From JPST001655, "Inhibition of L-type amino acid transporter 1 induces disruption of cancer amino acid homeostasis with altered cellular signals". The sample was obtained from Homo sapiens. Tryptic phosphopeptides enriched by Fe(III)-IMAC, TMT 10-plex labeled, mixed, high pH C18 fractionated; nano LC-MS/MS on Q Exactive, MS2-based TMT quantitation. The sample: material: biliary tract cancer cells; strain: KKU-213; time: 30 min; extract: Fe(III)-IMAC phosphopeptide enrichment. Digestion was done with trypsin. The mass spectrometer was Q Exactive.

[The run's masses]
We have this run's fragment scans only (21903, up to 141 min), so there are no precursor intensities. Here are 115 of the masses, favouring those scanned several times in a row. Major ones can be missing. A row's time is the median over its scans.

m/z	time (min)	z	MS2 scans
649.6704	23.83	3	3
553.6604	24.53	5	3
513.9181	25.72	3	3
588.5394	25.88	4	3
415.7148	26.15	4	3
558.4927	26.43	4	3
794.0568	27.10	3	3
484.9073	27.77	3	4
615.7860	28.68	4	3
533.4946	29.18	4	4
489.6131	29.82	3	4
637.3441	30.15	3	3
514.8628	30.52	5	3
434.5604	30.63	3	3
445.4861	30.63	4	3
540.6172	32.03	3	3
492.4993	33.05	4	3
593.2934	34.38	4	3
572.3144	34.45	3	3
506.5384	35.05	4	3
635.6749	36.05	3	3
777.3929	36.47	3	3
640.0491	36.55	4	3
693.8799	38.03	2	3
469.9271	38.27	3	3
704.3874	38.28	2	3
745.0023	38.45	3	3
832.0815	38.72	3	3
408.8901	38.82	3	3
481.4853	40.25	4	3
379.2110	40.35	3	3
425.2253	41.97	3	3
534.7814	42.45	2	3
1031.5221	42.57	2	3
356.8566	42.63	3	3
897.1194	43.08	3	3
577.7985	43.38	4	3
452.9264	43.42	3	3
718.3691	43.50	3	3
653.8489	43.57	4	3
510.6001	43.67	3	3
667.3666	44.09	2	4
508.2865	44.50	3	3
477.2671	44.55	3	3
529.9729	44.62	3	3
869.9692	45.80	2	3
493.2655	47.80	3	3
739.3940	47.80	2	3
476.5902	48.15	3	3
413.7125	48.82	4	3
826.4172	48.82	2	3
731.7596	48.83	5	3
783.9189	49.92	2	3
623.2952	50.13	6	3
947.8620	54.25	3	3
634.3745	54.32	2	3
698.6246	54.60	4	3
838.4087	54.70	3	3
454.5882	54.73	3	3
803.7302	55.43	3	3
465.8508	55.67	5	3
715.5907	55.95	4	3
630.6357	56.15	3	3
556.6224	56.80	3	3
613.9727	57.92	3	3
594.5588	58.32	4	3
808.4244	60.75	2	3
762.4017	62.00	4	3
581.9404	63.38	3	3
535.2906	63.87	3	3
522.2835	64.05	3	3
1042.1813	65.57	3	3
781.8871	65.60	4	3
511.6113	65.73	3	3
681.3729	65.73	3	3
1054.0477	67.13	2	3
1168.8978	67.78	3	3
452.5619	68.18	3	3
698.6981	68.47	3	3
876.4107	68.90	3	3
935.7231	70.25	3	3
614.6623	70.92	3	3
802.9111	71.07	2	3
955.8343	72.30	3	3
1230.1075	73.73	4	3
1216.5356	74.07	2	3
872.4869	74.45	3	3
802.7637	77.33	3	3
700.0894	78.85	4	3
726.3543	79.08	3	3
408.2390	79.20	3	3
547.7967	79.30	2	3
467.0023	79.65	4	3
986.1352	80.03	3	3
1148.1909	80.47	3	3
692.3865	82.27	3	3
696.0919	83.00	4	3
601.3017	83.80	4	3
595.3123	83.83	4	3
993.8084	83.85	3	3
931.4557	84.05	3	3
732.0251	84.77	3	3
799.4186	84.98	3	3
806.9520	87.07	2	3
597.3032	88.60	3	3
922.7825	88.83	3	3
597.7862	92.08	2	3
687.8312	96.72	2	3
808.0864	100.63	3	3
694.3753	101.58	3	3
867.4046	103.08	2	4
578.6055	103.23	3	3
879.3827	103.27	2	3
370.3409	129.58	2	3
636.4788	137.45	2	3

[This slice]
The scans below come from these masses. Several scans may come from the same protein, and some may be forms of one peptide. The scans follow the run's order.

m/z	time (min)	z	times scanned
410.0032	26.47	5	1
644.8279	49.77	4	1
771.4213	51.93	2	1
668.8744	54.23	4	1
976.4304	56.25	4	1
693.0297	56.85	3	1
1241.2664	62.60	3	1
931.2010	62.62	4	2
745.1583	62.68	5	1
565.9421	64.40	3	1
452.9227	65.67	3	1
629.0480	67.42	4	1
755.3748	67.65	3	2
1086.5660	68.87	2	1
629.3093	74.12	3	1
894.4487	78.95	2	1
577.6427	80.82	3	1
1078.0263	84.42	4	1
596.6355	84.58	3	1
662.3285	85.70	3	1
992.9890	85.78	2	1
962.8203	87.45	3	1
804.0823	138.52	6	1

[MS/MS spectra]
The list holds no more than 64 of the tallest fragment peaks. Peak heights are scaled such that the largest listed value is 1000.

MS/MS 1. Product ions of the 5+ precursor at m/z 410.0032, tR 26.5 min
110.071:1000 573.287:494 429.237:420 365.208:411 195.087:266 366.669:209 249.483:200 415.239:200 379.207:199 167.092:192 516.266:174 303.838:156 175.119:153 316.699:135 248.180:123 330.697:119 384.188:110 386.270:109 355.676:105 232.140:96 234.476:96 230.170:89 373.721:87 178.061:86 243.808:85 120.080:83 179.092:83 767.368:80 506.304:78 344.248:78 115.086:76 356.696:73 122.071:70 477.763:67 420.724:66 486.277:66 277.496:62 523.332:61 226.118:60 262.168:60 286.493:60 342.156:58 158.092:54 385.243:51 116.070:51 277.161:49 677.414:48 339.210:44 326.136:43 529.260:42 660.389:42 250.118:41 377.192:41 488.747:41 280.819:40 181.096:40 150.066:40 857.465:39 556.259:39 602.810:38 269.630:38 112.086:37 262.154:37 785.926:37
Annotation: 175.12 y1+, 232.14 y2+, 379.21 y3+, 516.27 y4+, 573.29 y5+, 355.68 y6++, 767.37 y7+, 384.19 y7++, 386.27 b1+, 523.33 b2+, 262.17 b2++, 660.39 b3+, 330.70 b3++, 158.09 y1-NH3+, 556.26 y5-NH3+, 506.30 b2-NH3+, 365.21 b4-H3PO4++, 857.47 b5-H3PO4+, 429.24 b5-H3PO4++, 477.76 b6-H3PO4++, 167.09 GH-CO internal, 195.09 GH internal, 226.12 QP internal, 342.16 GHF internal, 110.07 imm H, 112.09 imm R-NH3, 120.08 imm F, 230.17 cleaved tag
Candidates:
1) [TMT6plex]-RHHS[Phospho]QPQVGHGHFGR	99%
Protein: Pleckstrin homology domain-containing family H member 1 (PLEKHH1, Q9ULM0)

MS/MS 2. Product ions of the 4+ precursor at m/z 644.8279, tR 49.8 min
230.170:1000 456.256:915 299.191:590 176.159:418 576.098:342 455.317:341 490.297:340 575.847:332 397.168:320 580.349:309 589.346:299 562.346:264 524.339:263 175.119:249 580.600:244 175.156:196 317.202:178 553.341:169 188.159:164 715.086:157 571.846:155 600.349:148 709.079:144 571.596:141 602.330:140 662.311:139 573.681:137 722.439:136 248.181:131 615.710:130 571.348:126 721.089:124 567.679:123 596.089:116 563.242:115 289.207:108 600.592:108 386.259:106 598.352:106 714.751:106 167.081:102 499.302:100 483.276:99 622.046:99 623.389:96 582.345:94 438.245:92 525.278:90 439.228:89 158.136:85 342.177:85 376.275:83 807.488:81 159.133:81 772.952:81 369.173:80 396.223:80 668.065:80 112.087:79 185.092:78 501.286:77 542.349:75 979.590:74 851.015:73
Annotation: 175.12 y1+, 456.26 y4+, 397.17 b1+, 342.18 y3-NH3+, 438.25 y4-H2O+, 439.23 y4-NH3+, 525.28 y5-H3PO4+, 979.59 y7-H3PO4+, 490.30 y7-H3PO4++, 589.35 y9-H3PO4++, 483.28 b3-H3PO4+, 563.24 b3-H2O+, 582.35 b4-H3PO4+, 662.31 b4-H2O+, 602.33 b7-H3PO4++, 369.17 a1+, 112.09 imm R-NH3, 230.17 cleaved tag
Candidates:
1) [TMT6plex]-S[Phospho]PSVPK[TMT6plex]S[Phospho]PTPK[TMT6plex]S[Phospho]PPSR	90%
2) [TMT6plex]-S[Phospho]PSVPK[TMT6plex]SPT[Phospho]PK[TMT6plex]S[Phospho]PPSR	5%
Protein: Alpha-parvin (PARVA, Q9NVD7)

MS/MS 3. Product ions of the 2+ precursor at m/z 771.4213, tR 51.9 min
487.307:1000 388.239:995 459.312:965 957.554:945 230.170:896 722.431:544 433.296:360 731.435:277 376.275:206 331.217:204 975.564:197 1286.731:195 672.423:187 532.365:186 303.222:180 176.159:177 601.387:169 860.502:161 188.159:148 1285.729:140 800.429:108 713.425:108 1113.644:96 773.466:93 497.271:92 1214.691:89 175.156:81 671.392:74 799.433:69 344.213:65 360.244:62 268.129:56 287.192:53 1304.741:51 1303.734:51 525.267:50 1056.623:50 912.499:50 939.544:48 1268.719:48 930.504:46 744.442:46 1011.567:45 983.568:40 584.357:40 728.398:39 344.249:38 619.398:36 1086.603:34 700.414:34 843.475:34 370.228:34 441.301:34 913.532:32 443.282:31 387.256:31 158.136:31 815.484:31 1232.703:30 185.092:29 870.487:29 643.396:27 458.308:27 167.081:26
Annotation: 376.28 y1+, 433.30 y2+, 532.37 y3+, 331.22 b1+, 388.24 b2+, 487.31 b3+, 584.36 b4+, 671.39 b5+, 843.48 b7+, 601.39 y4-H3PO4+, 672.42 y5-H3PO4+, 773.47 y6-H3PO4+, 860.50 y7-H3PO4+, 957.55 y8-H3PO4+, 1056.62 y9-H3PO4+, 1113.64 y10-H3PO4+, 370.23 b2-H2O+, 912.50 b8-H3PO4+, 1011.57 b9-H3PO4+, 303.22 a1+, 360.24 a2+, 459.31 a3+, 643.40 a5+, 815.48 a7+, 722.43 prec-H3PO4++, 167.08 PS-H2O internal, 185.09 PS internal, 230.17 cleaved tag
Candidates:
1) [TMT6plex]-TGVPSTAS[Phospho]VGK[TMT6plex]	98%
Protein: Protein ITPRID2 (ITPRID2, P28290)

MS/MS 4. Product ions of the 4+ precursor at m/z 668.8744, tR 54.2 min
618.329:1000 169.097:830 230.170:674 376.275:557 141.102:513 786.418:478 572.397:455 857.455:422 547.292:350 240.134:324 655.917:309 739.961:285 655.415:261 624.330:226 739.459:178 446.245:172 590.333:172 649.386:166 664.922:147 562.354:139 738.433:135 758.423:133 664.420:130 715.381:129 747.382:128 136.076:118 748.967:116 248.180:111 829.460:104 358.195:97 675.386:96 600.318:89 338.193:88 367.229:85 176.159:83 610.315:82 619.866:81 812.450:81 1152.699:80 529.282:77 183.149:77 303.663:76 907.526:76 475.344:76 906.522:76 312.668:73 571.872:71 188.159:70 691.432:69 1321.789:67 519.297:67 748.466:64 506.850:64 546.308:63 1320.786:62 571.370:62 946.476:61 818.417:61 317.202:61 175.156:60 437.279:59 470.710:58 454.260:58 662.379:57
Annotation: no assignments
Candidates: unassigned

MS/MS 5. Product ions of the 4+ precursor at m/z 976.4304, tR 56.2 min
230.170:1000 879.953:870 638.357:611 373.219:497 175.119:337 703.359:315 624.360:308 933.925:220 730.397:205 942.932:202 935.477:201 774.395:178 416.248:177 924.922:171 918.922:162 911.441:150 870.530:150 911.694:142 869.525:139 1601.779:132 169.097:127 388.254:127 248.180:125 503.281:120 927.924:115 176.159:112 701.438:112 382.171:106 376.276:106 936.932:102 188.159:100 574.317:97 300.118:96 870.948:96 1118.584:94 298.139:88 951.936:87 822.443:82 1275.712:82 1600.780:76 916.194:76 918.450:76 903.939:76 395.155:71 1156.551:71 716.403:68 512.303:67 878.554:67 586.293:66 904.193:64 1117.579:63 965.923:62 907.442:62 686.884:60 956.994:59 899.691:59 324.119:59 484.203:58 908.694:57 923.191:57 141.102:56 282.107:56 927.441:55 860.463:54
Annotation: 175.12 y1+, 373.22 y3+, 416.25 b1+, 503.28 b2+, 574.32 b3+, 703.36 b4+, 774.40 b5+, 918.45 b7+, 1275.71 b8+, 638.36 b8++, 686.88 b9++, 730.40 b10++, 822.44 b12++, 879.95 b13++, 956.99 b15++, 586.29 y6-H3PO4+, 870.95 b13-H2O++, 388.25 a1+, 951.94 prec-H3PO4++++, 282.11 PSD-H2O internal, 300.12 PSD internal, 484.20 PSPSD internal, 230.17 cleaved tag
Candidates:
1) [TMT6plex]-WSAEASGK[TMT6plex]PSPSDPGSGTATM[Oxidation]MNSSS[Phospho]RGSS[Phospho]PTR	15%
2) [TMT6plex]-WSAEASGK[TMT6plex]PSPSDPGSGTATM[Oxidation]MNSS[Phospho]SRGSS[Phospho]PTR	15%
3) [TMT6plex]-WSAEASGK[TMT6plex]PSPSDPGSGTATM[Oxidation]MNS[Phospho]SSRGSS[Phospho]PTR	15%
4) [TMT6plex]-WSAEASGK[TMT6plex]PSPSDPGS[Phospho]GTATM[Oxidation]MNSSSRGSS[Phospho]PTR	10%
5) none of these	45%
Protein: Transport and Golgi organization protein 1 homolog (MIA3, Q5JRA6), if the peptide is right

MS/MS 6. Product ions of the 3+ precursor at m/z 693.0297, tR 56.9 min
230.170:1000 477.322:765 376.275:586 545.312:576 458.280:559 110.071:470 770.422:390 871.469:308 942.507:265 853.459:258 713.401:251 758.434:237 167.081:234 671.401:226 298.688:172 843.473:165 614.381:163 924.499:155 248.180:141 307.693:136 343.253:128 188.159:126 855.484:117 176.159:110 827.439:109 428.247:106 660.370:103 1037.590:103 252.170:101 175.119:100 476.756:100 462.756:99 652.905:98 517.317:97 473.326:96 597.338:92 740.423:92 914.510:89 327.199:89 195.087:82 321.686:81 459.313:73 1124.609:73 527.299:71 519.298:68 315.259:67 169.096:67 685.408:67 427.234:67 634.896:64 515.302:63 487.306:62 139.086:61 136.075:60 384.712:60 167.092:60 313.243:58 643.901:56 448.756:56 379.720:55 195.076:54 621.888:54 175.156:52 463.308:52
Annotation: 376.28 y1+, 477.32 y2+, 614.38 y3+, 307.69 y3++, 671.40 y4+, 758.43 y5+, 379.72 y5++, 855.48 y6+, 428.25 y6++, 343.25 b1+, 458.28 b2+, 545.31 b3+, 713.40 b5+, 770.42 b6+, 871.47 b7+, 942.51 b8+, 459.31 y2-H2O+, 298.69 y3-H2O++, 327.20 y4-H2O++, 740.42 y5-H2O+, 462.76 y7-H3PO4++, 519.30 y8-H3PO4++, 527.30 b3-H2O+, 853.46 b7-H2O+, 924.50 b8-H2O+, 1124.61 b10-H3PO4+, 315.26 a1+, 517.32 a3+, 685.41 a5+, 843.47 a7+, 914.51 a8+, 660.37 prec-H3PO4+++, 167.09 GH-CO internal, 169.10 PA internal, 195.09 GH internal, 110.07 imm H, 230.17 cleaved tag
Candidates:
1) [TMT6plex]-LDSPAGTALS[Phospho]PSGHTK[TMT6plex]	99%
Protein: Pyrroline-5-carboxylate reductase 1, mitochondrial (PYCR1, P32322)

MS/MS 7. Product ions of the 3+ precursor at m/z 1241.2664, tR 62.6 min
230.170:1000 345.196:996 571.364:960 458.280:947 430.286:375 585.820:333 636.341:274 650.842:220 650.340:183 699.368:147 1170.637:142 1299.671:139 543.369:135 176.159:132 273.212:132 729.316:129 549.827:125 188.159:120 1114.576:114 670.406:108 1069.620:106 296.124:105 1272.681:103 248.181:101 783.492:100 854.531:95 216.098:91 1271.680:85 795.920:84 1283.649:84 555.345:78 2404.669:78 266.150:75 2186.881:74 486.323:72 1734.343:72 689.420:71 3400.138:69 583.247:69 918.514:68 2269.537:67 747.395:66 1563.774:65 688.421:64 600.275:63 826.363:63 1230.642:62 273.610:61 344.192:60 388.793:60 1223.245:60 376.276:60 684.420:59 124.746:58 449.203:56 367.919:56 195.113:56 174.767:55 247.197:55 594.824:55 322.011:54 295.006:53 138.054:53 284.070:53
Annotation: 345.20 b1+, 458.28 b2+, 571.36 b3+, 1170.64 b9+, 585.82 b9++, 1299.67 b10+, 650.34 b10++, 747.40 b12++, 795.92 b13++, 670.41 y4-H3PO4+, 783.49 y5-H3PO4+, 854.53 y6-H3PO4+, 1069.62 y8-H3PO4+, 430.29 a2+, 543.37 a3+, 1271.68 a10+, 195.11 PP internal, 216.10 SQ internal, 266.15 PPA internal, 486.32 K[TMT6plex]Q internal, 600.28 PSGSRD internal, 230.17 cleaved tag, 650.84 b10++ iso1, 1272.68 a10+ iso1
Candidates:
1) [TMT6plex]-DLLPSGSRDEPPPASQSTSQDC[Carbamidomethyl]SQALK[TMT6plex]QS[Phospho]P	85%
2) none of these	15%
Protein: Transport and Golgi organization protein 1 homolog (MIA3, Q5JRA6)

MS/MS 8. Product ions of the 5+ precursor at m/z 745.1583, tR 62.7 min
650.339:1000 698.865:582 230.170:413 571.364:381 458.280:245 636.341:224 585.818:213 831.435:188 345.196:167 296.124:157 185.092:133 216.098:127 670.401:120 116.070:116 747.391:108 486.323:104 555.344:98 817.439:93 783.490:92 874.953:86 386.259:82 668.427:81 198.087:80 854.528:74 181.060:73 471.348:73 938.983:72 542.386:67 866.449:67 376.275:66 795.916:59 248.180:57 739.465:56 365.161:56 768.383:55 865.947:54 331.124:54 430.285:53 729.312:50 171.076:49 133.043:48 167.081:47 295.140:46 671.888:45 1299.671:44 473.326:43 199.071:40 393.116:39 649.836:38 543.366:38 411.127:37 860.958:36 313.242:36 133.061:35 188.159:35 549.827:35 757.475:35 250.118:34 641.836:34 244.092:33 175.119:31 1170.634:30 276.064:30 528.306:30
Same neutral mass as scan 7, in a different charge state and at about the same time. Recurring here: scan 7's b2+, b3+, b9+, b9++, b10+, b10++, b12++ and b13++.
Annotation: 116.07 y1+, 411.13 y3+, 768.38 y4+, 345.20 b1+, 458.28 b2+, 571.36 b3+, 528.31 b8++, 1170.63 b9+, 585.82 b9++, 1299.67 b10+, 650.34 b10++, 698.87 b11++, 747.39 b12++, 795.92 b13++, 831.44 b14++, 874.95 b15++, 938.98 b16++, 185.09 y2-H3PO4+, 393.12 y3-H2O+, 670.40 y4-H3PO4+, 783.49 y5-H3PO4+, 854.53 y6-H3PO4+, 865.95 b15-H2O++, 430.29 a2+, 543.37 a3+, 198.09 SQ-H2O internal, 216.10 SQ internal, 244.09 QD internal, 276.06 DC[Carbamidomethyl] internal, 331.12 SQD internal, 471.35 LK[TMT6plex] internal, 486.32 K[TMT6plex]Q internal, 542.39 ALK[TMT6plex] internal, 133.04 imm C(cam), 230.17 cleaved tag, 866.45 b15-H2O++ iso1
Candidates:
1) [TMT6plex]-DLLPSGSRDEPPPASQSTSQDC[Carbamidomethyl]SQALK[TMT6plex]QS[Phospho]P	99%
Protein: Transport and Golgi organization protein 1 homolog (MIA3, Q5JRA6)

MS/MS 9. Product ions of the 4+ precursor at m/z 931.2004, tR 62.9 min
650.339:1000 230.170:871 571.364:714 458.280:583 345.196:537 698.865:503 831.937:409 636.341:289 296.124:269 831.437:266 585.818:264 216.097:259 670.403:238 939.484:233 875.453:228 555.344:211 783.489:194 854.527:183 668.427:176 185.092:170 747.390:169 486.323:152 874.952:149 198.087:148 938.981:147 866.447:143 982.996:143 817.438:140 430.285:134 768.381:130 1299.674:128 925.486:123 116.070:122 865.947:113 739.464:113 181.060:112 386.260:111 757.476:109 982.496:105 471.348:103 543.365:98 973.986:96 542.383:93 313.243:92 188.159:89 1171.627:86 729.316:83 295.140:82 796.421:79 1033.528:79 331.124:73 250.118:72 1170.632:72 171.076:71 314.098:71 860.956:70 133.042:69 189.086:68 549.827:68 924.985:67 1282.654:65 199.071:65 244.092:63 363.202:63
The same neutral mass as scan 7, at another charge and at about the same time. Shared peaks include that scan's b1+, b2+, b3+, b9+, b9++, b10+, b10++ and b12++.
Annotation: 116.07 y1+, 768.38 y4+, 345.20 b1+, 458.28 b2+, 571.36 b3+, 1170.63 b9+, 585.82 b9++, 1299.67 b10+, 650.34 b10++, 698.87 b11++, 747.39 b12++, 831.44 b14++, 874.95 b15++, 938.98 b16++, 982.50 b17++, 185.09 y2-H3PO4+, 670.40 y4-H3PO4+, 783.49 y5-H3PO4+, 854.53 y6-H3PO4+, 1282.65 b10-NH3+, 865.95 b15-H2O++, 866.45 b15-NH3++, 973.99 b17-NH3++, 430.29 a2+, 543.37 a3+, 171.08 ST-H2O internal, 189.09 ST internal, 198.09 SQ-H2O internal, 216.10 SQ internal, 244.09 QD internal, 331.12 SQD internal, 363.20 PPPA internal, 471.35 LK[TMT6plex] internal, 486.32 K[TMT6plex]Q internal, 542.38 ALK[TMT6plex] internal, 133.04 imm C(cam), 230.17 cleaved tag, 831.94 b14++ iso1, 875.45 b15++ iso1, 939.48 b16++ iso1, 983.00 b17++ iso1, 1171.63 b9+ iso1
Candidates:
1) [TMT6plex]-DLLPSGSRDEPPPASQSTSQDC[Carbamidomethyl]SQALK[TMT6plex]QS[Phospho]P	99%
Protein: Transport and Golgi organization protein 1 homolog (MIA3, Q5JRA6)

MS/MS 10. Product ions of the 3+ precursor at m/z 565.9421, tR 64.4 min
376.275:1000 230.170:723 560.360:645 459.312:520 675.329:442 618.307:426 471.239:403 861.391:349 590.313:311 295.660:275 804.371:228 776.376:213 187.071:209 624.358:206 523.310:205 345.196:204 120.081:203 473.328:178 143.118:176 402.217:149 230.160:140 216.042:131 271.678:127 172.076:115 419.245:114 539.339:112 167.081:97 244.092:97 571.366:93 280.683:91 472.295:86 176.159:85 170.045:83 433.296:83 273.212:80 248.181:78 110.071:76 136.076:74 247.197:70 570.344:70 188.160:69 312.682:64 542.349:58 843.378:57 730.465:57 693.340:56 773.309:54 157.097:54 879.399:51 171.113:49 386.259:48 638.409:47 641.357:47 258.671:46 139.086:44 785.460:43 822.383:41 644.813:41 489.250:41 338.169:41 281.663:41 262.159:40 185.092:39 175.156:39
Annotation: 376.28 y1+, 523.31 y2+, 262.16 y2++, 624.36 y3+, 312.68 y3++, 345.20 b1+, 402.22 b2+, 773.31 b5+, 459.31 y2-CH4SO+, 230.16 y2-CH4SO++, 560.36 y3-CH4SO+, 280.68 y3-CH4SO++, 730.47 y5-CH4SO+, 471.24 b3-H3PO4+, 618.31 b4-H3PO4+, 675.33 b5-H3PO4+, 804.37 b6-H3PO4+, 861.39 b7-H3PO4+, 244.09 GEG internal, 120.08 imm F, 230.17 cleaved tag
Candidates:
1) [TMT6plex]-DGS[Phospho]FGEGLTM[Oxidation]K[TMT6plex]	99%
Protein: Tetratricopeptide repeat protein 7A (TTC7A, Q9ULT0)

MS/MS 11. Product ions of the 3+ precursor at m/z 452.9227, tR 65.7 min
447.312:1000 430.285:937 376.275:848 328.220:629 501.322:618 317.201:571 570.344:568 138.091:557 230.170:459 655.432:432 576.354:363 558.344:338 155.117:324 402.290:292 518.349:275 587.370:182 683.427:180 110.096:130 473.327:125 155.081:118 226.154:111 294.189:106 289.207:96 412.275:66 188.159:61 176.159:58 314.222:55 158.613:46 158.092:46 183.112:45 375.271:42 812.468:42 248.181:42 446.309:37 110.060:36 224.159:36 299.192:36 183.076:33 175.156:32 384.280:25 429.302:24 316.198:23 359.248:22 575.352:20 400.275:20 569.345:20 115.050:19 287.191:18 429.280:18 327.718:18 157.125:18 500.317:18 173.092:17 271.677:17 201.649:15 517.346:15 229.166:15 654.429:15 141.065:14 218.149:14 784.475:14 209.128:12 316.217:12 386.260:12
Annotation: 376.28 y1+, 447.31 y2+, 224.16 y2++, 576.35 y3+, 317.20 b1+, 430.29 b2+, 501.32 b3+, 359.25 y1-NH3+, 429.30 y2-H2O+, 558.34 y3-H2O+, 412.28 b2-H2O+, 570.34 b4-H3PO4+, 683.43 b5-H3PO4+, 812.47 b6-H3PO4+, 289.21 a1+, 402.29 a2+, 473.33 a3+, 230.17 cleaved tag
Candidates:
1) [TMT6plex]-SLAS[Phospho]IEAK[TMT6plex]	99%
Protein: Protein ITPRID2 (ITPRID2, P28290)

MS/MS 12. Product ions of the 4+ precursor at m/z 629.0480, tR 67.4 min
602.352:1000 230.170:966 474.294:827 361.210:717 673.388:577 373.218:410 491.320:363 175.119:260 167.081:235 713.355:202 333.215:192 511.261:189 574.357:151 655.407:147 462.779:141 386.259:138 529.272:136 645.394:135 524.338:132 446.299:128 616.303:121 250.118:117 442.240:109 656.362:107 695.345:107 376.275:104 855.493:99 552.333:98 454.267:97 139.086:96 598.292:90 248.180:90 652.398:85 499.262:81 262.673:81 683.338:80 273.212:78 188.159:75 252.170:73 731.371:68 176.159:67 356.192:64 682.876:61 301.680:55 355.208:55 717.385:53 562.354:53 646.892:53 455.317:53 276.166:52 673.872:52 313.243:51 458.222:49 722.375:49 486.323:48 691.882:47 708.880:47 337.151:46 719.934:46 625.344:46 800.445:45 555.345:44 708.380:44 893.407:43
Annotation: 175.12 y1+, 276.17 y2+, 373.22 y3+, 361.21 b1+, 474.29 b2+, 602.35 b3+, 673.39 b4+, 355.21 y3-H2O+, 356.19 y3-NH3+, 442.24 y4-H3PO4+, 529.27 y5-H3PO4+, 616.30 y6-H3PO4+, 713.36 y7-H3PO4+, 683.34 y10-H3PO4++, 656.36 b4-NH3+, 855.49 b6-H3PO4+, 655.41 b8-H3PO4++, 333.22 a1+, 446.30 a2+, 574.36 a3+, 645.39 a4+, 455.32 PK[TMT6plex] internal, 486.32 K[TMT6plex]Q internal, 230.17 cleaved tag
Candidates:
1) [TMT6plex]-MLQAIS[Phospho]PK[TMT6plex]QS[Phospho]PSSS[Phospho]PTR	95%
Protein: Choline-phosphate cytidylyltransferase A (PCYT1A, P49585)

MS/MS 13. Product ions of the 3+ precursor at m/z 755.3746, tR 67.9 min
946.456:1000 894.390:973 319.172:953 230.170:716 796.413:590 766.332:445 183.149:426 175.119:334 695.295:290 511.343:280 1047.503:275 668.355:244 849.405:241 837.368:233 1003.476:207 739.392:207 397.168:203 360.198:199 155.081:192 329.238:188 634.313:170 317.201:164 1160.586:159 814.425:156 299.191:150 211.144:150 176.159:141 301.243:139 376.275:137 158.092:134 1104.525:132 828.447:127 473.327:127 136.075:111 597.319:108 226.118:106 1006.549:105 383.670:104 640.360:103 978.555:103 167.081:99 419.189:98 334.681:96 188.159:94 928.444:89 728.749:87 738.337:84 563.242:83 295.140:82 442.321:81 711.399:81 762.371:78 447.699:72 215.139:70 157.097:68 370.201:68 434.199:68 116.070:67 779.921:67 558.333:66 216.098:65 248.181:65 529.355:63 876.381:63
Annotation: 175.12 y1+, 319.17 y3+, 434.20 y4+, 634.31 y6+, 762.37 y7+, 849.41 y8+, 946.46 y9+, 1047.50 y10+, 1160.59 y11+, 397.17 b1+, 695.30 b5+, 766.33 b6+, 837.37 b7+, 894.39 b8+, 1104.53 b10+, 158.09 y1-NH3+, 928.44 y9-H2O+, 563.24 b3-H2O+, 597.32 b5-H3PO4+, 668.36 b6-H3PO4+, 739.39 b7-H3PO4+, 796.41 b8-H3PO4+, 876.38 b8-H2O+, 1006.55 b10-H3PO4+, 738.34 a6+, 155.08 GP internal, 183.15 PL-CO internal, 211.14 PL internal, 215.14 LT internal, 216.10 SQ internal, 226.12 AGP internal, 230.17 cleaved tag
Candidates:
1) [TMT6plex]-S[Phospho]PSGGAAGPLLTPSQSLDGSR	85%
2) [TMT6plex]-SPS[Phospho]GGAAGPLLTPSQSLDGSR	10%
Protein: BTB/POZ domain-containing protein KCTD12 (KCTD12, Q96CX2)

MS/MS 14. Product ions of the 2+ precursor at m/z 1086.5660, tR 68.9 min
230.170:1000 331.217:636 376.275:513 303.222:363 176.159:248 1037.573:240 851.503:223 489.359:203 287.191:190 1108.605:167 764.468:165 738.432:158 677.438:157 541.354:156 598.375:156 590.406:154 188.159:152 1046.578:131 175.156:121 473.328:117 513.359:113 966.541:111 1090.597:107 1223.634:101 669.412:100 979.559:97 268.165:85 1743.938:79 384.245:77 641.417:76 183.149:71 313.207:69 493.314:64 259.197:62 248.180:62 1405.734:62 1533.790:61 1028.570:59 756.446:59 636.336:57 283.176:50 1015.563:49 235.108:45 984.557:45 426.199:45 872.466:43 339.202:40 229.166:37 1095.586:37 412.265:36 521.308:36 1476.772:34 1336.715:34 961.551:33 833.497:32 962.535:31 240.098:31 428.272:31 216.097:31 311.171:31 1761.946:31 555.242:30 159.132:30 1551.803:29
Annotation: 376.28 y1+, 489.36 y2+, 590.41 y3+, 677.44 y4+, 764.47 y5+, 851.50 y6+, 979.56 y7+, 1108.61 y8+, 1223.63 y9+, 1336.72 y10+, 331.22 b1+, 428.27 b2+, 541.35 b3+, 598.38 b4+, 669.41 b5+, 833.50 y6-H2O+, 961.55 y7-H2O+, 962.54 y7-NH3+, 1090.60 y8-H2O+, 1405.73 y11-H3PO4+, 1476.77 y12-H3PO4+, 1533.79 y13-H3PO4+, 1743.94 y15-H3PO4+, 872.47 y15-H3PO4++, 738.43 b6-H3PO4+, 966.54 b8-H3PO4+, 1095.59 b9-H3PO4+, 303.22 a1+, 513.36 a3+, 641.42 a5+, 1037.57 prec-H3PO4++, 216.10 QS internal, 268.17 PLG internal, 339.20 PLGA internal, 230.17 cleaved tag
Candidates:
1) [TMT6plex]-TPLGAS[Phospho]LDEQSSSTLK[TMT6plex]	99%
Protein: Protein ITPRID2 (ITPRID2, P28290)

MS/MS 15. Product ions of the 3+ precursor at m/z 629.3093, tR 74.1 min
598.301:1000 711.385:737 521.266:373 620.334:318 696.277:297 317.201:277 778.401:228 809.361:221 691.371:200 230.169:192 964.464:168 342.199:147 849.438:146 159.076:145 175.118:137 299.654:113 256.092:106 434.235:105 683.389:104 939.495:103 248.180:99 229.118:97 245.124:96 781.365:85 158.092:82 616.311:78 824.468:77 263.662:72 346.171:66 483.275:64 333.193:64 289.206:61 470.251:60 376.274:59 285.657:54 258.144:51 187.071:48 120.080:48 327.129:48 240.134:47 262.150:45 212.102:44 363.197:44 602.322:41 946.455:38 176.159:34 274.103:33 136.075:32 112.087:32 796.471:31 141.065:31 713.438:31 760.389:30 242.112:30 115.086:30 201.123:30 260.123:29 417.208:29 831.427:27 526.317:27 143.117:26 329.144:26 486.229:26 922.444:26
Annotation: 175.12 y1+, 262.15 y2+, 363.20 y3+, 434.24 y4+, 521.27 y5+, 620.33 y6+, 691.37 y7+, 778.40 y8+, 849.44 y9+, 964.46 y10+, 317.20 b1+, 696.28 b4+, 809.36 b5+, 922.44 b6+, 158.09 y1-NH3+, 245.12 y2-NH3+, 346.17 y3-NH3+, 417.21 y4-NH3+, 602.32 y6-H2O+, 760.39 y8-H2O+, 831.43 y9-H2O+, 946.46 y10-H2O+, 483.28 b3-H3PO4+, 598.30 b4-H3PO4+, 711.39 b5-H3PO4+, 824.47 b6-H3PO4+, 939.50 b7-H3PO4+, 289.21 a1+, 781.37 a5+, 141.07 AS-H2O internal, 159.08 AS internal, 187.07 DA internal, 201.12 DL-CO internal, 229.12 DL internal, 240.13 SAV-H2O internal, 242.11 SAT-H2O internal, 256.09 DAS-H2O internal, 258.14 SAV internal, 260.12 SAT internal, 274.10 DAS internal, 342.20 DLL internal, 112.09 imm R-NH3, 230.17 cleaved tag
Candidates:
1) [TMT6plex]-SPS[Phospho]DLLDASAVSATSR	95%
Protein: Syntaxin-10 (STX10, O60499)

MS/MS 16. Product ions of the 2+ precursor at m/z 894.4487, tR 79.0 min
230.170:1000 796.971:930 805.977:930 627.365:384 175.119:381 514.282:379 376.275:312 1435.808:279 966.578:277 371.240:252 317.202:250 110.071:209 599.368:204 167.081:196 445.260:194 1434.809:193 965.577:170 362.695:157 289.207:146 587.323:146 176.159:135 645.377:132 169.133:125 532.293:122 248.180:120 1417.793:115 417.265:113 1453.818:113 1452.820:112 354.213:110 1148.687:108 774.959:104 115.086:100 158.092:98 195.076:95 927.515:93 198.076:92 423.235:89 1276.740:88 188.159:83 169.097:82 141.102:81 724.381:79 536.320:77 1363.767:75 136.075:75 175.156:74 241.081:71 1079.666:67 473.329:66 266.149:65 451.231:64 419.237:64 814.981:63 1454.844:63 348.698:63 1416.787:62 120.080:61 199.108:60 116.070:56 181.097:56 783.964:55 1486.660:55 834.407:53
Annotation: 175.12 y1+, 371.24 y3+, 317.20 b1+, 445.26 b2+, 532.29 b3+, 645.38 b4+, 158.09 y1-NH3+, 354.21 y3-NH3+, 514.28 b3-H2O+, 627.37 b4-H2O+, 289.21 a1+, 417.27 a2+, 230.17 cleaved tag
Candidates:
1) [TMT6plex]-SQSLPT[Phospho]TLLS[Phospho]PVR	45%
2) [TMT6plex]-SQSLPTT[Phospho]LLS[Phospho]PVR	25%
3) [TMT6plex]-SQSLPT[Phospho]T[Phospho]LLSPVR	15%
4) [TMT6plex]-SQS[Phospho]LPTTLLS[Phospho]PVR	10%
Protein: Protein ITPRID2 (ITPRID2, P28290)

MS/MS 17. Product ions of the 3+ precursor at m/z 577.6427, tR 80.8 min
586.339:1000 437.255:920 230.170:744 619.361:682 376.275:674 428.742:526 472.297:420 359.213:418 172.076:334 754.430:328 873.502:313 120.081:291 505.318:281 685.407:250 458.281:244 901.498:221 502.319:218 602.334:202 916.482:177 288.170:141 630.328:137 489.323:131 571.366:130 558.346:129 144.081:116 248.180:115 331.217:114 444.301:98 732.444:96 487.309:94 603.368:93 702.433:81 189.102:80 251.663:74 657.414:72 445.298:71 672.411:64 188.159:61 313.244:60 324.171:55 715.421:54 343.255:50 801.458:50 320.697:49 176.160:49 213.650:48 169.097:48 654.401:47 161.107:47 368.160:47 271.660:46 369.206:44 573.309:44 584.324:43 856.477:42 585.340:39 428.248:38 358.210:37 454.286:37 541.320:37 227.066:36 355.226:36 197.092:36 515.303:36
Annotation: 376.28 y1+, 505.32 y2+, 619.36 y3+, 732.44 y4+, 359.21 b1+, 472.30 b2+, 586.34 b3+, 685.41 b4+, 487.31 y2-H2O+, 602.33 y3-NH3+, 715.42 y4-NH3+, 358.21 y4-NH3++, 454.29 b2-H2O+, 754.43 b5-H3PO4+, 901.50 b6-H3PO4+, 331.22 a1+, 444.30 a2+, 558.35 a3+, 657.41 a4+, 120.08 imm F, 230.17 cleaved tag
Candidates:
1) [TMT6plex]-ELNVS[Phospho]FINEK[TMT6plex]	99%
Protein: Choline-phosphate cytidylyltransferase A (PCYT1A, P49585) (or a close relative)

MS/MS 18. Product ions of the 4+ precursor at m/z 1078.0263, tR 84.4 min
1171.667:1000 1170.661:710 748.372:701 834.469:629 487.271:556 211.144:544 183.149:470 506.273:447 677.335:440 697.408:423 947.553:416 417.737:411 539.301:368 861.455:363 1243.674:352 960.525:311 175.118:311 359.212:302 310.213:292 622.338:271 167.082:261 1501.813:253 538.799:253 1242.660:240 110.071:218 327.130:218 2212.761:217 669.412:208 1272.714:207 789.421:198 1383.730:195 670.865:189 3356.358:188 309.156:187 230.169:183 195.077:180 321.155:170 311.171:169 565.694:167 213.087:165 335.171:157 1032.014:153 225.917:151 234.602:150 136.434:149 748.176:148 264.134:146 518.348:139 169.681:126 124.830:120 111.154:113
Annotation: 175.12 y1+, 506.27 y4+, 677.34 y6+, 748.37 y7+, 861.46 y8+, 960.53 y9+, 1170.66 y11+, 1501.81 y14+, 359.21 b1+, 487.27 b2+, 697.41 b4+, 834.47 b5+, 417.74 b5++, 947.55 b6+, 538.80 b7++, 321.16 y2-NH3+, 1383.73 y13-NH3+, 1242.66 b9-H3PO4+, 669.41 a4+, 183.15 PL-CO internal, 211.14 PL internal, 213.09 PD internal, 310.21 PLV internal, 327.13 PDN internal, 110.07 imm H, 230.17 cleaved tag, 539.30 b7++ iso1, 1171.67 y11+ iso1, 1243.67 b9-H3PO4+ iso1
Candidates:
1) [TMT6plex]-EQPLHLEPS[Phospho]PPASPTQSPDNLTC[Carbamidomethyl]TETPLVIAGNPAYR via the M+2 peak	30%
2) [TMT6plex]-EQPLHLEPSPPAS[Phospho]PTQSPDNLTC[Carbamidomethyl]TETPLVIAGNPAYR via the M+2 peak	20%
3) [TMT6plex]-EQPLHLEPSPPASPTQS[Phospho]PDNLTC[Carbamidomethyl]TETPLVIAGNPAYR via the M+2 peak	15%
4) [TMT6plex]-EQPLHLEPS[Phospho]PPASPTQSPDN[Deamidated]LTC[Carbamidomethyl]TETPLVIAGNPAYR via the M+1 peak	15%
5) none of these	20%
Protein: Interleukin-4 receptor subunit alpha (IL4R, P24394), if the peptide is right

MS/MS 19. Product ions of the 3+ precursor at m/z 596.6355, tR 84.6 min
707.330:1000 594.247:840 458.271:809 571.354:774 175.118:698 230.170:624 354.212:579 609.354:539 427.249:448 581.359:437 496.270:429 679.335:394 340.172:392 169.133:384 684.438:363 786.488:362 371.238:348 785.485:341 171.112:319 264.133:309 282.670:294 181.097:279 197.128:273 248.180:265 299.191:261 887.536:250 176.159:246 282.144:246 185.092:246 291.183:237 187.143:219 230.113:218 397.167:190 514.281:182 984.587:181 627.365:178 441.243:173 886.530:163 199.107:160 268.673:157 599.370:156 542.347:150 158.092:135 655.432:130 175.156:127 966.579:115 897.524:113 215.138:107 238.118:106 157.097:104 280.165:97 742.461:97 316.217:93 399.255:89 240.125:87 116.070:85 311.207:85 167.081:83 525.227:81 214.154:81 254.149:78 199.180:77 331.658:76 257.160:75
Annotation: 175.12 y1+, 371.24 y3+, 458.27 y4+, 571.35 y5+, 684.44 y6+, 785.49 y7+, 886.53 y8+, 397.17 b1+, 525.23 b2+, 158.09 y1-NH3+, 257.16 y2-NH3+, 354.21 y3-NH3+, 441.24 y4-NH3+, 427.25 b2-H3PO4+, 594.25 b3-H3PO4+, 707.33 b4-H3PO4+, 157.10 SP-CO internal, 167.08 SP-H2O internal, 169.13 PV-CO internal, 171.11 PT-CO internal, 181.10 PT-H2O internal, 185.09 SP internal, 187.14 TL-CO internal, 197.13 PV internal, 199.11 PT internal, 215.14 TL internal, 230.17 cleaved tag
Candidates:
1) [TMT6plex]-S[Phospho]QS[Phospho]LPTTLLSPVR	70%
2) [TMT6plex]-S[Phospho]QSLPT[Phospho]TLLSPVR	25%
Protein: Protein ITPRID2 (ITPRID2, P28290)

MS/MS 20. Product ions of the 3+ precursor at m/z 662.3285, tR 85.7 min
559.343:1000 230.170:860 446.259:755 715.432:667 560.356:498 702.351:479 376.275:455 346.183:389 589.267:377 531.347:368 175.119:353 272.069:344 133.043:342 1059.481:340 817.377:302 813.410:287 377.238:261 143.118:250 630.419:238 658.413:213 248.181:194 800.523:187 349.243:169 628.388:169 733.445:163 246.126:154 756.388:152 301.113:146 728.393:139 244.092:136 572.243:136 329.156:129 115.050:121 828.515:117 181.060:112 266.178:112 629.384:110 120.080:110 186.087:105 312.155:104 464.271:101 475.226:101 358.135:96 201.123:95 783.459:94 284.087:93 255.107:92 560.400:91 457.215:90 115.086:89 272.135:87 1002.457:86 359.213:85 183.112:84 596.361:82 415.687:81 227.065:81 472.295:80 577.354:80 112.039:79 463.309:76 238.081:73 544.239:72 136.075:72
Annotation: 175.12 y1+, 346.18 y3+, 475.23 y4+, 589.27 y5+, 702.35 y6+, 817.38 y7+, 1002.46 y9+, 1059.48 y10+, 377.24 b1+, 544.24 b2+, 756.39 b4+, 813.41 b5+, 272.14 y2-NH3+, 329.16 y3-NH3+, 457.22 y4-H2O+, 572.24 y5-NH3+, 446.26 b2-H3PO4+, 559.34 b3-H3PO4+, 658.41 b4-H3PO4+, 715.43 b5-H3PO4+, 828.52 b6-H3PO4+, 349.24 a1+, 728.39 a4+, 115.05 GG internal, 186.09 GQ internal, 244.09 QD internal, 301.11 GQD internal, 358.14 GGQD internal, 120.08 imm F, 230.17 cleaved tag
Candidates:
1) [TMT6plex]-FS[Phospho]LVGIGGQDLNEGNR	99%
Protein: Plastin-2 (LCP1, P13796)

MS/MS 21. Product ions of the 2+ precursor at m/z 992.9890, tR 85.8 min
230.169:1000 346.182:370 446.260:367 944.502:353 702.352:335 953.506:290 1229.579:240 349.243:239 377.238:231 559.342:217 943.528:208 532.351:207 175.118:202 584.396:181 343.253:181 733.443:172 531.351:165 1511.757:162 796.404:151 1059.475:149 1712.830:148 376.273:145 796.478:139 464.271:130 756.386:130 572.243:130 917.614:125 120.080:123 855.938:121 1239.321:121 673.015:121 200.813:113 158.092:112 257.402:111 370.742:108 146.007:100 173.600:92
The same neutral mass as scan 20, in a different charge state and at about the same time. The peaks in common include that scan's b1+, b4+, y1+, y3+, y6+ and y10+.
Annotation: 175.12 y1+, 346.18 y3+, 702.35 y6+, 1059.48 y10+, 1229.58 y12+, 377.24 b1+, 756.39 b4+, 158.09 y1-NH3+, 572.24 y5-NH3+, 446.26 b2-H3PO4+, 559.34 b3-H3PO4+, 349.24 a1+, 120.08 imm F, 230.17 cleaved tag
Candidates:
1) [TMT6plex]-FS[Phospho]LVGIGGQDLNEGNR	99%
Protein: Plastin-2 (LCP1, P13796)

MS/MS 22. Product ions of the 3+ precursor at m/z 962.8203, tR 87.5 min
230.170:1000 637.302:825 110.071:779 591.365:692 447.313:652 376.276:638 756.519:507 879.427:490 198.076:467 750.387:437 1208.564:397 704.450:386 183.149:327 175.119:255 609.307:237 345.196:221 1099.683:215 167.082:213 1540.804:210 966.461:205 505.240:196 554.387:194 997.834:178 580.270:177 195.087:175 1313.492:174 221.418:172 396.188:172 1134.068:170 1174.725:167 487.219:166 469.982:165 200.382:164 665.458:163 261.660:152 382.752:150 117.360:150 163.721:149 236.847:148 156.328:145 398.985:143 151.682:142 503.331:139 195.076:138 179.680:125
Annotation: 376.28 y1+, 447.31 y2+, 591.37 y4+, 704.45 y5+, 345.20 b1+, 637.30 b3+, 750.39 b4+, 879.43 b5+, 966.46 b6+, 1208.56 b8+, 609.31 a3+, 230.17 cleaved tag
Candidates:
1) [TMT6plex]-DYEIESQNPLAS[Phospho]PTNTLLGSAK[TMT6plex]	55%
2) [TMT6plex]-DYEIESQNPLASPTNT[Phospho]LLGSAK[TMT6plex]	20%
3) [TMT6plex]-DYEIESQNPLASPT[Phospho]NTLLGSAK[TMT6plex]	10%
Protein: FMR1-interacting protein NUFIP2 (NUFIP2, Q7Z417)

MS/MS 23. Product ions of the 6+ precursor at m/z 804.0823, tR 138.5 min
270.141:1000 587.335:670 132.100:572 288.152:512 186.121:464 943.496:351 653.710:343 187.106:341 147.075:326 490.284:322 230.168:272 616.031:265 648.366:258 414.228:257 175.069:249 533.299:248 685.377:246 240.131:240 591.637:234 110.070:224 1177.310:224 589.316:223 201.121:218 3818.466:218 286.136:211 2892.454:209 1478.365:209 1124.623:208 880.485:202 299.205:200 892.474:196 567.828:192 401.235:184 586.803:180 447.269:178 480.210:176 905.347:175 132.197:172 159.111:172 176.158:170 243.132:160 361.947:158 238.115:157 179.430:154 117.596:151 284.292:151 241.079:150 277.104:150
Annotation: no assignments
Candidates: unknown

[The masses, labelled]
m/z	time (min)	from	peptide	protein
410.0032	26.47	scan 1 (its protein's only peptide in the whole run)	[TMT6plex]-RHHS[Phospho]QPQVGHGHFGR	PLEKHH1 (rests on one peptide)
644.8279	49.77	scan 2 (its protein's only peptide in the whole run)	[TMT6plex]-S[Phospho]PSVPK[TMT6plex]S[Phospho]PTPK[TMT6plex]S[Phospho]PPSR (site uncertain)	PARVA (rests on one peptide)
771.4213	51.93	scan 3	[TMT6plex]-TGVPSTAS[Phospho]VGK[TMT6plex]	ITPRID2
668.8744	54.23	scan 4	unknown	-
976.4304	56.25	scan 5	[TMT6plex]-WSAEASGK[TMT6plex]PSPSDPGSGTATM[Oxidation]MNSSS[Phospho]RGSS[Phospho]PTR (only a guess)	MIA3, if the peptide is right
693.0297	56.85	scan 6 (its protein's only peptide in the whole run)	[TMT6plex]-LDSPAGTALS[Phospho]PSGHTK[TMT6plex]	PYCR1 (rests on one peptide)
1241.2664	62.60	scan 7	[TMT6plex]-DLLPSGSRDEPPPASQSTSQDC[Carbamidomethyl]SQALK[TMT6plex]QS[Phospho]P	MIA3
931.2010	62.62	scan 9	[TMT6plex]-DLLPSGSRDEPPPASQSTSQDC[Carbamidomethyl]SQALK[TMT6plex]QS[Phospho]P	MIA3
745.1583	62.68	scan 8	[TMT6plex]-DLLPSGSRDEPPPASQSTSQDC[Carbamidomethyl]SQALK[TMT6plex]QS[Phospho]P	MIA3
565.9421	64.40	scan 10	[TMT6plex]-DGS[Phospho]FGEGLTM[Oxidation]K[TMT6plex]	TTC7A
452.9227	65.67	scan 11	[TMT6plex]-SLAS[Phospho]IEAK[TMT6plex]	ITPRID2
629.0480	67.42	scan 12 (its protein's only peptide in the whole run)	[TMT6plex]-MLQAIS[Phospho]PK[TMT6plex]QS[Phospho]PSSS[Phospho]PTR	PCYT1A (rests on one peptide)
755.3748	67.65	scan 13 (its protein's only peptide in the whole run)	[TMT6plex]-S[Phospho]PSGGAAGPLLTPSQSLDGSR (site uncertain)	KCTD12 (rests on one peptide)
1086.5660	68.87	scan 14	[TMT6plex]-TPLGAS[Phospho]LDEQSSSTLK[TMT6plex]	ITPRID2
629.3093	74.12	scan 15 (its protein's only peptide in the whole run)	[TMT6plex]-SPS[Phospho]DLLDASAVSATSR	STX10 (rests on one peptide)
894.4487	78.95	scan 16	[TMT6plex]-SQSLPT[Phospho]TLLS[Phospho]PVR (site uncertain)	ITPRID2
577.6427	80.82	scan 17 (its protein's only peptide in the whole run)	[TMT6plex]-ELNVS[Phospho]FINEK[TMT6plex]	PCYT1A (or a close relative) (rests on one peptide)
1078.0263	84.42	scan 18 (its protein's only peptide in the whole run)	[TMT6plex]-EQPLHLEPS[Phospho]PPASPTQSPDNLTC[Carbamidomethyl]TETPLVIAGNPAYR via the M+2 peak (only a guess)	IL4R, if the peptide is right (rests on one peptide)
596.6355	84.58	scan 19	[TMT6plex]-S[Phospho]QS[Phospho]LPTTLLSPVR (site uncertain)	ITPRID2
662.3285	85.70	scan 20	[TMT6plex]-FS[Phospho]LVGIGGQDLNEGNR	LCP1
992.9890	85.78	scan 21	[TMT6plex]-FS[Phospho]LVGIGGQDLNEGNR	LCP1
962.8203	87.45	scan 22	[TMT6plex]-DYEIESQNPLAS[Phospho]PTNTLLGSAK[TMT6plex] (site uncertain)	NUFIP2
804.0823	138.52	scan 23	unknown	-

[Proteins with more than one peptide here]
- Scans 3, 11, 14, 16 and 19: 4 peptides of Protein ITPRID2 (ITPRID2, P28290). These scans cover residues 87-102, 665-672, 737-749 and 1127-1137 of its 1259 residues.
- Scans 12 and 17: 2 peptides of Choline-phosphate cytidylyltransferase A (PCYT1A, P49585). These scans cover residues 229-238 and 310-326 of its 367 residues. 1 of the peptides could also come from a close relative.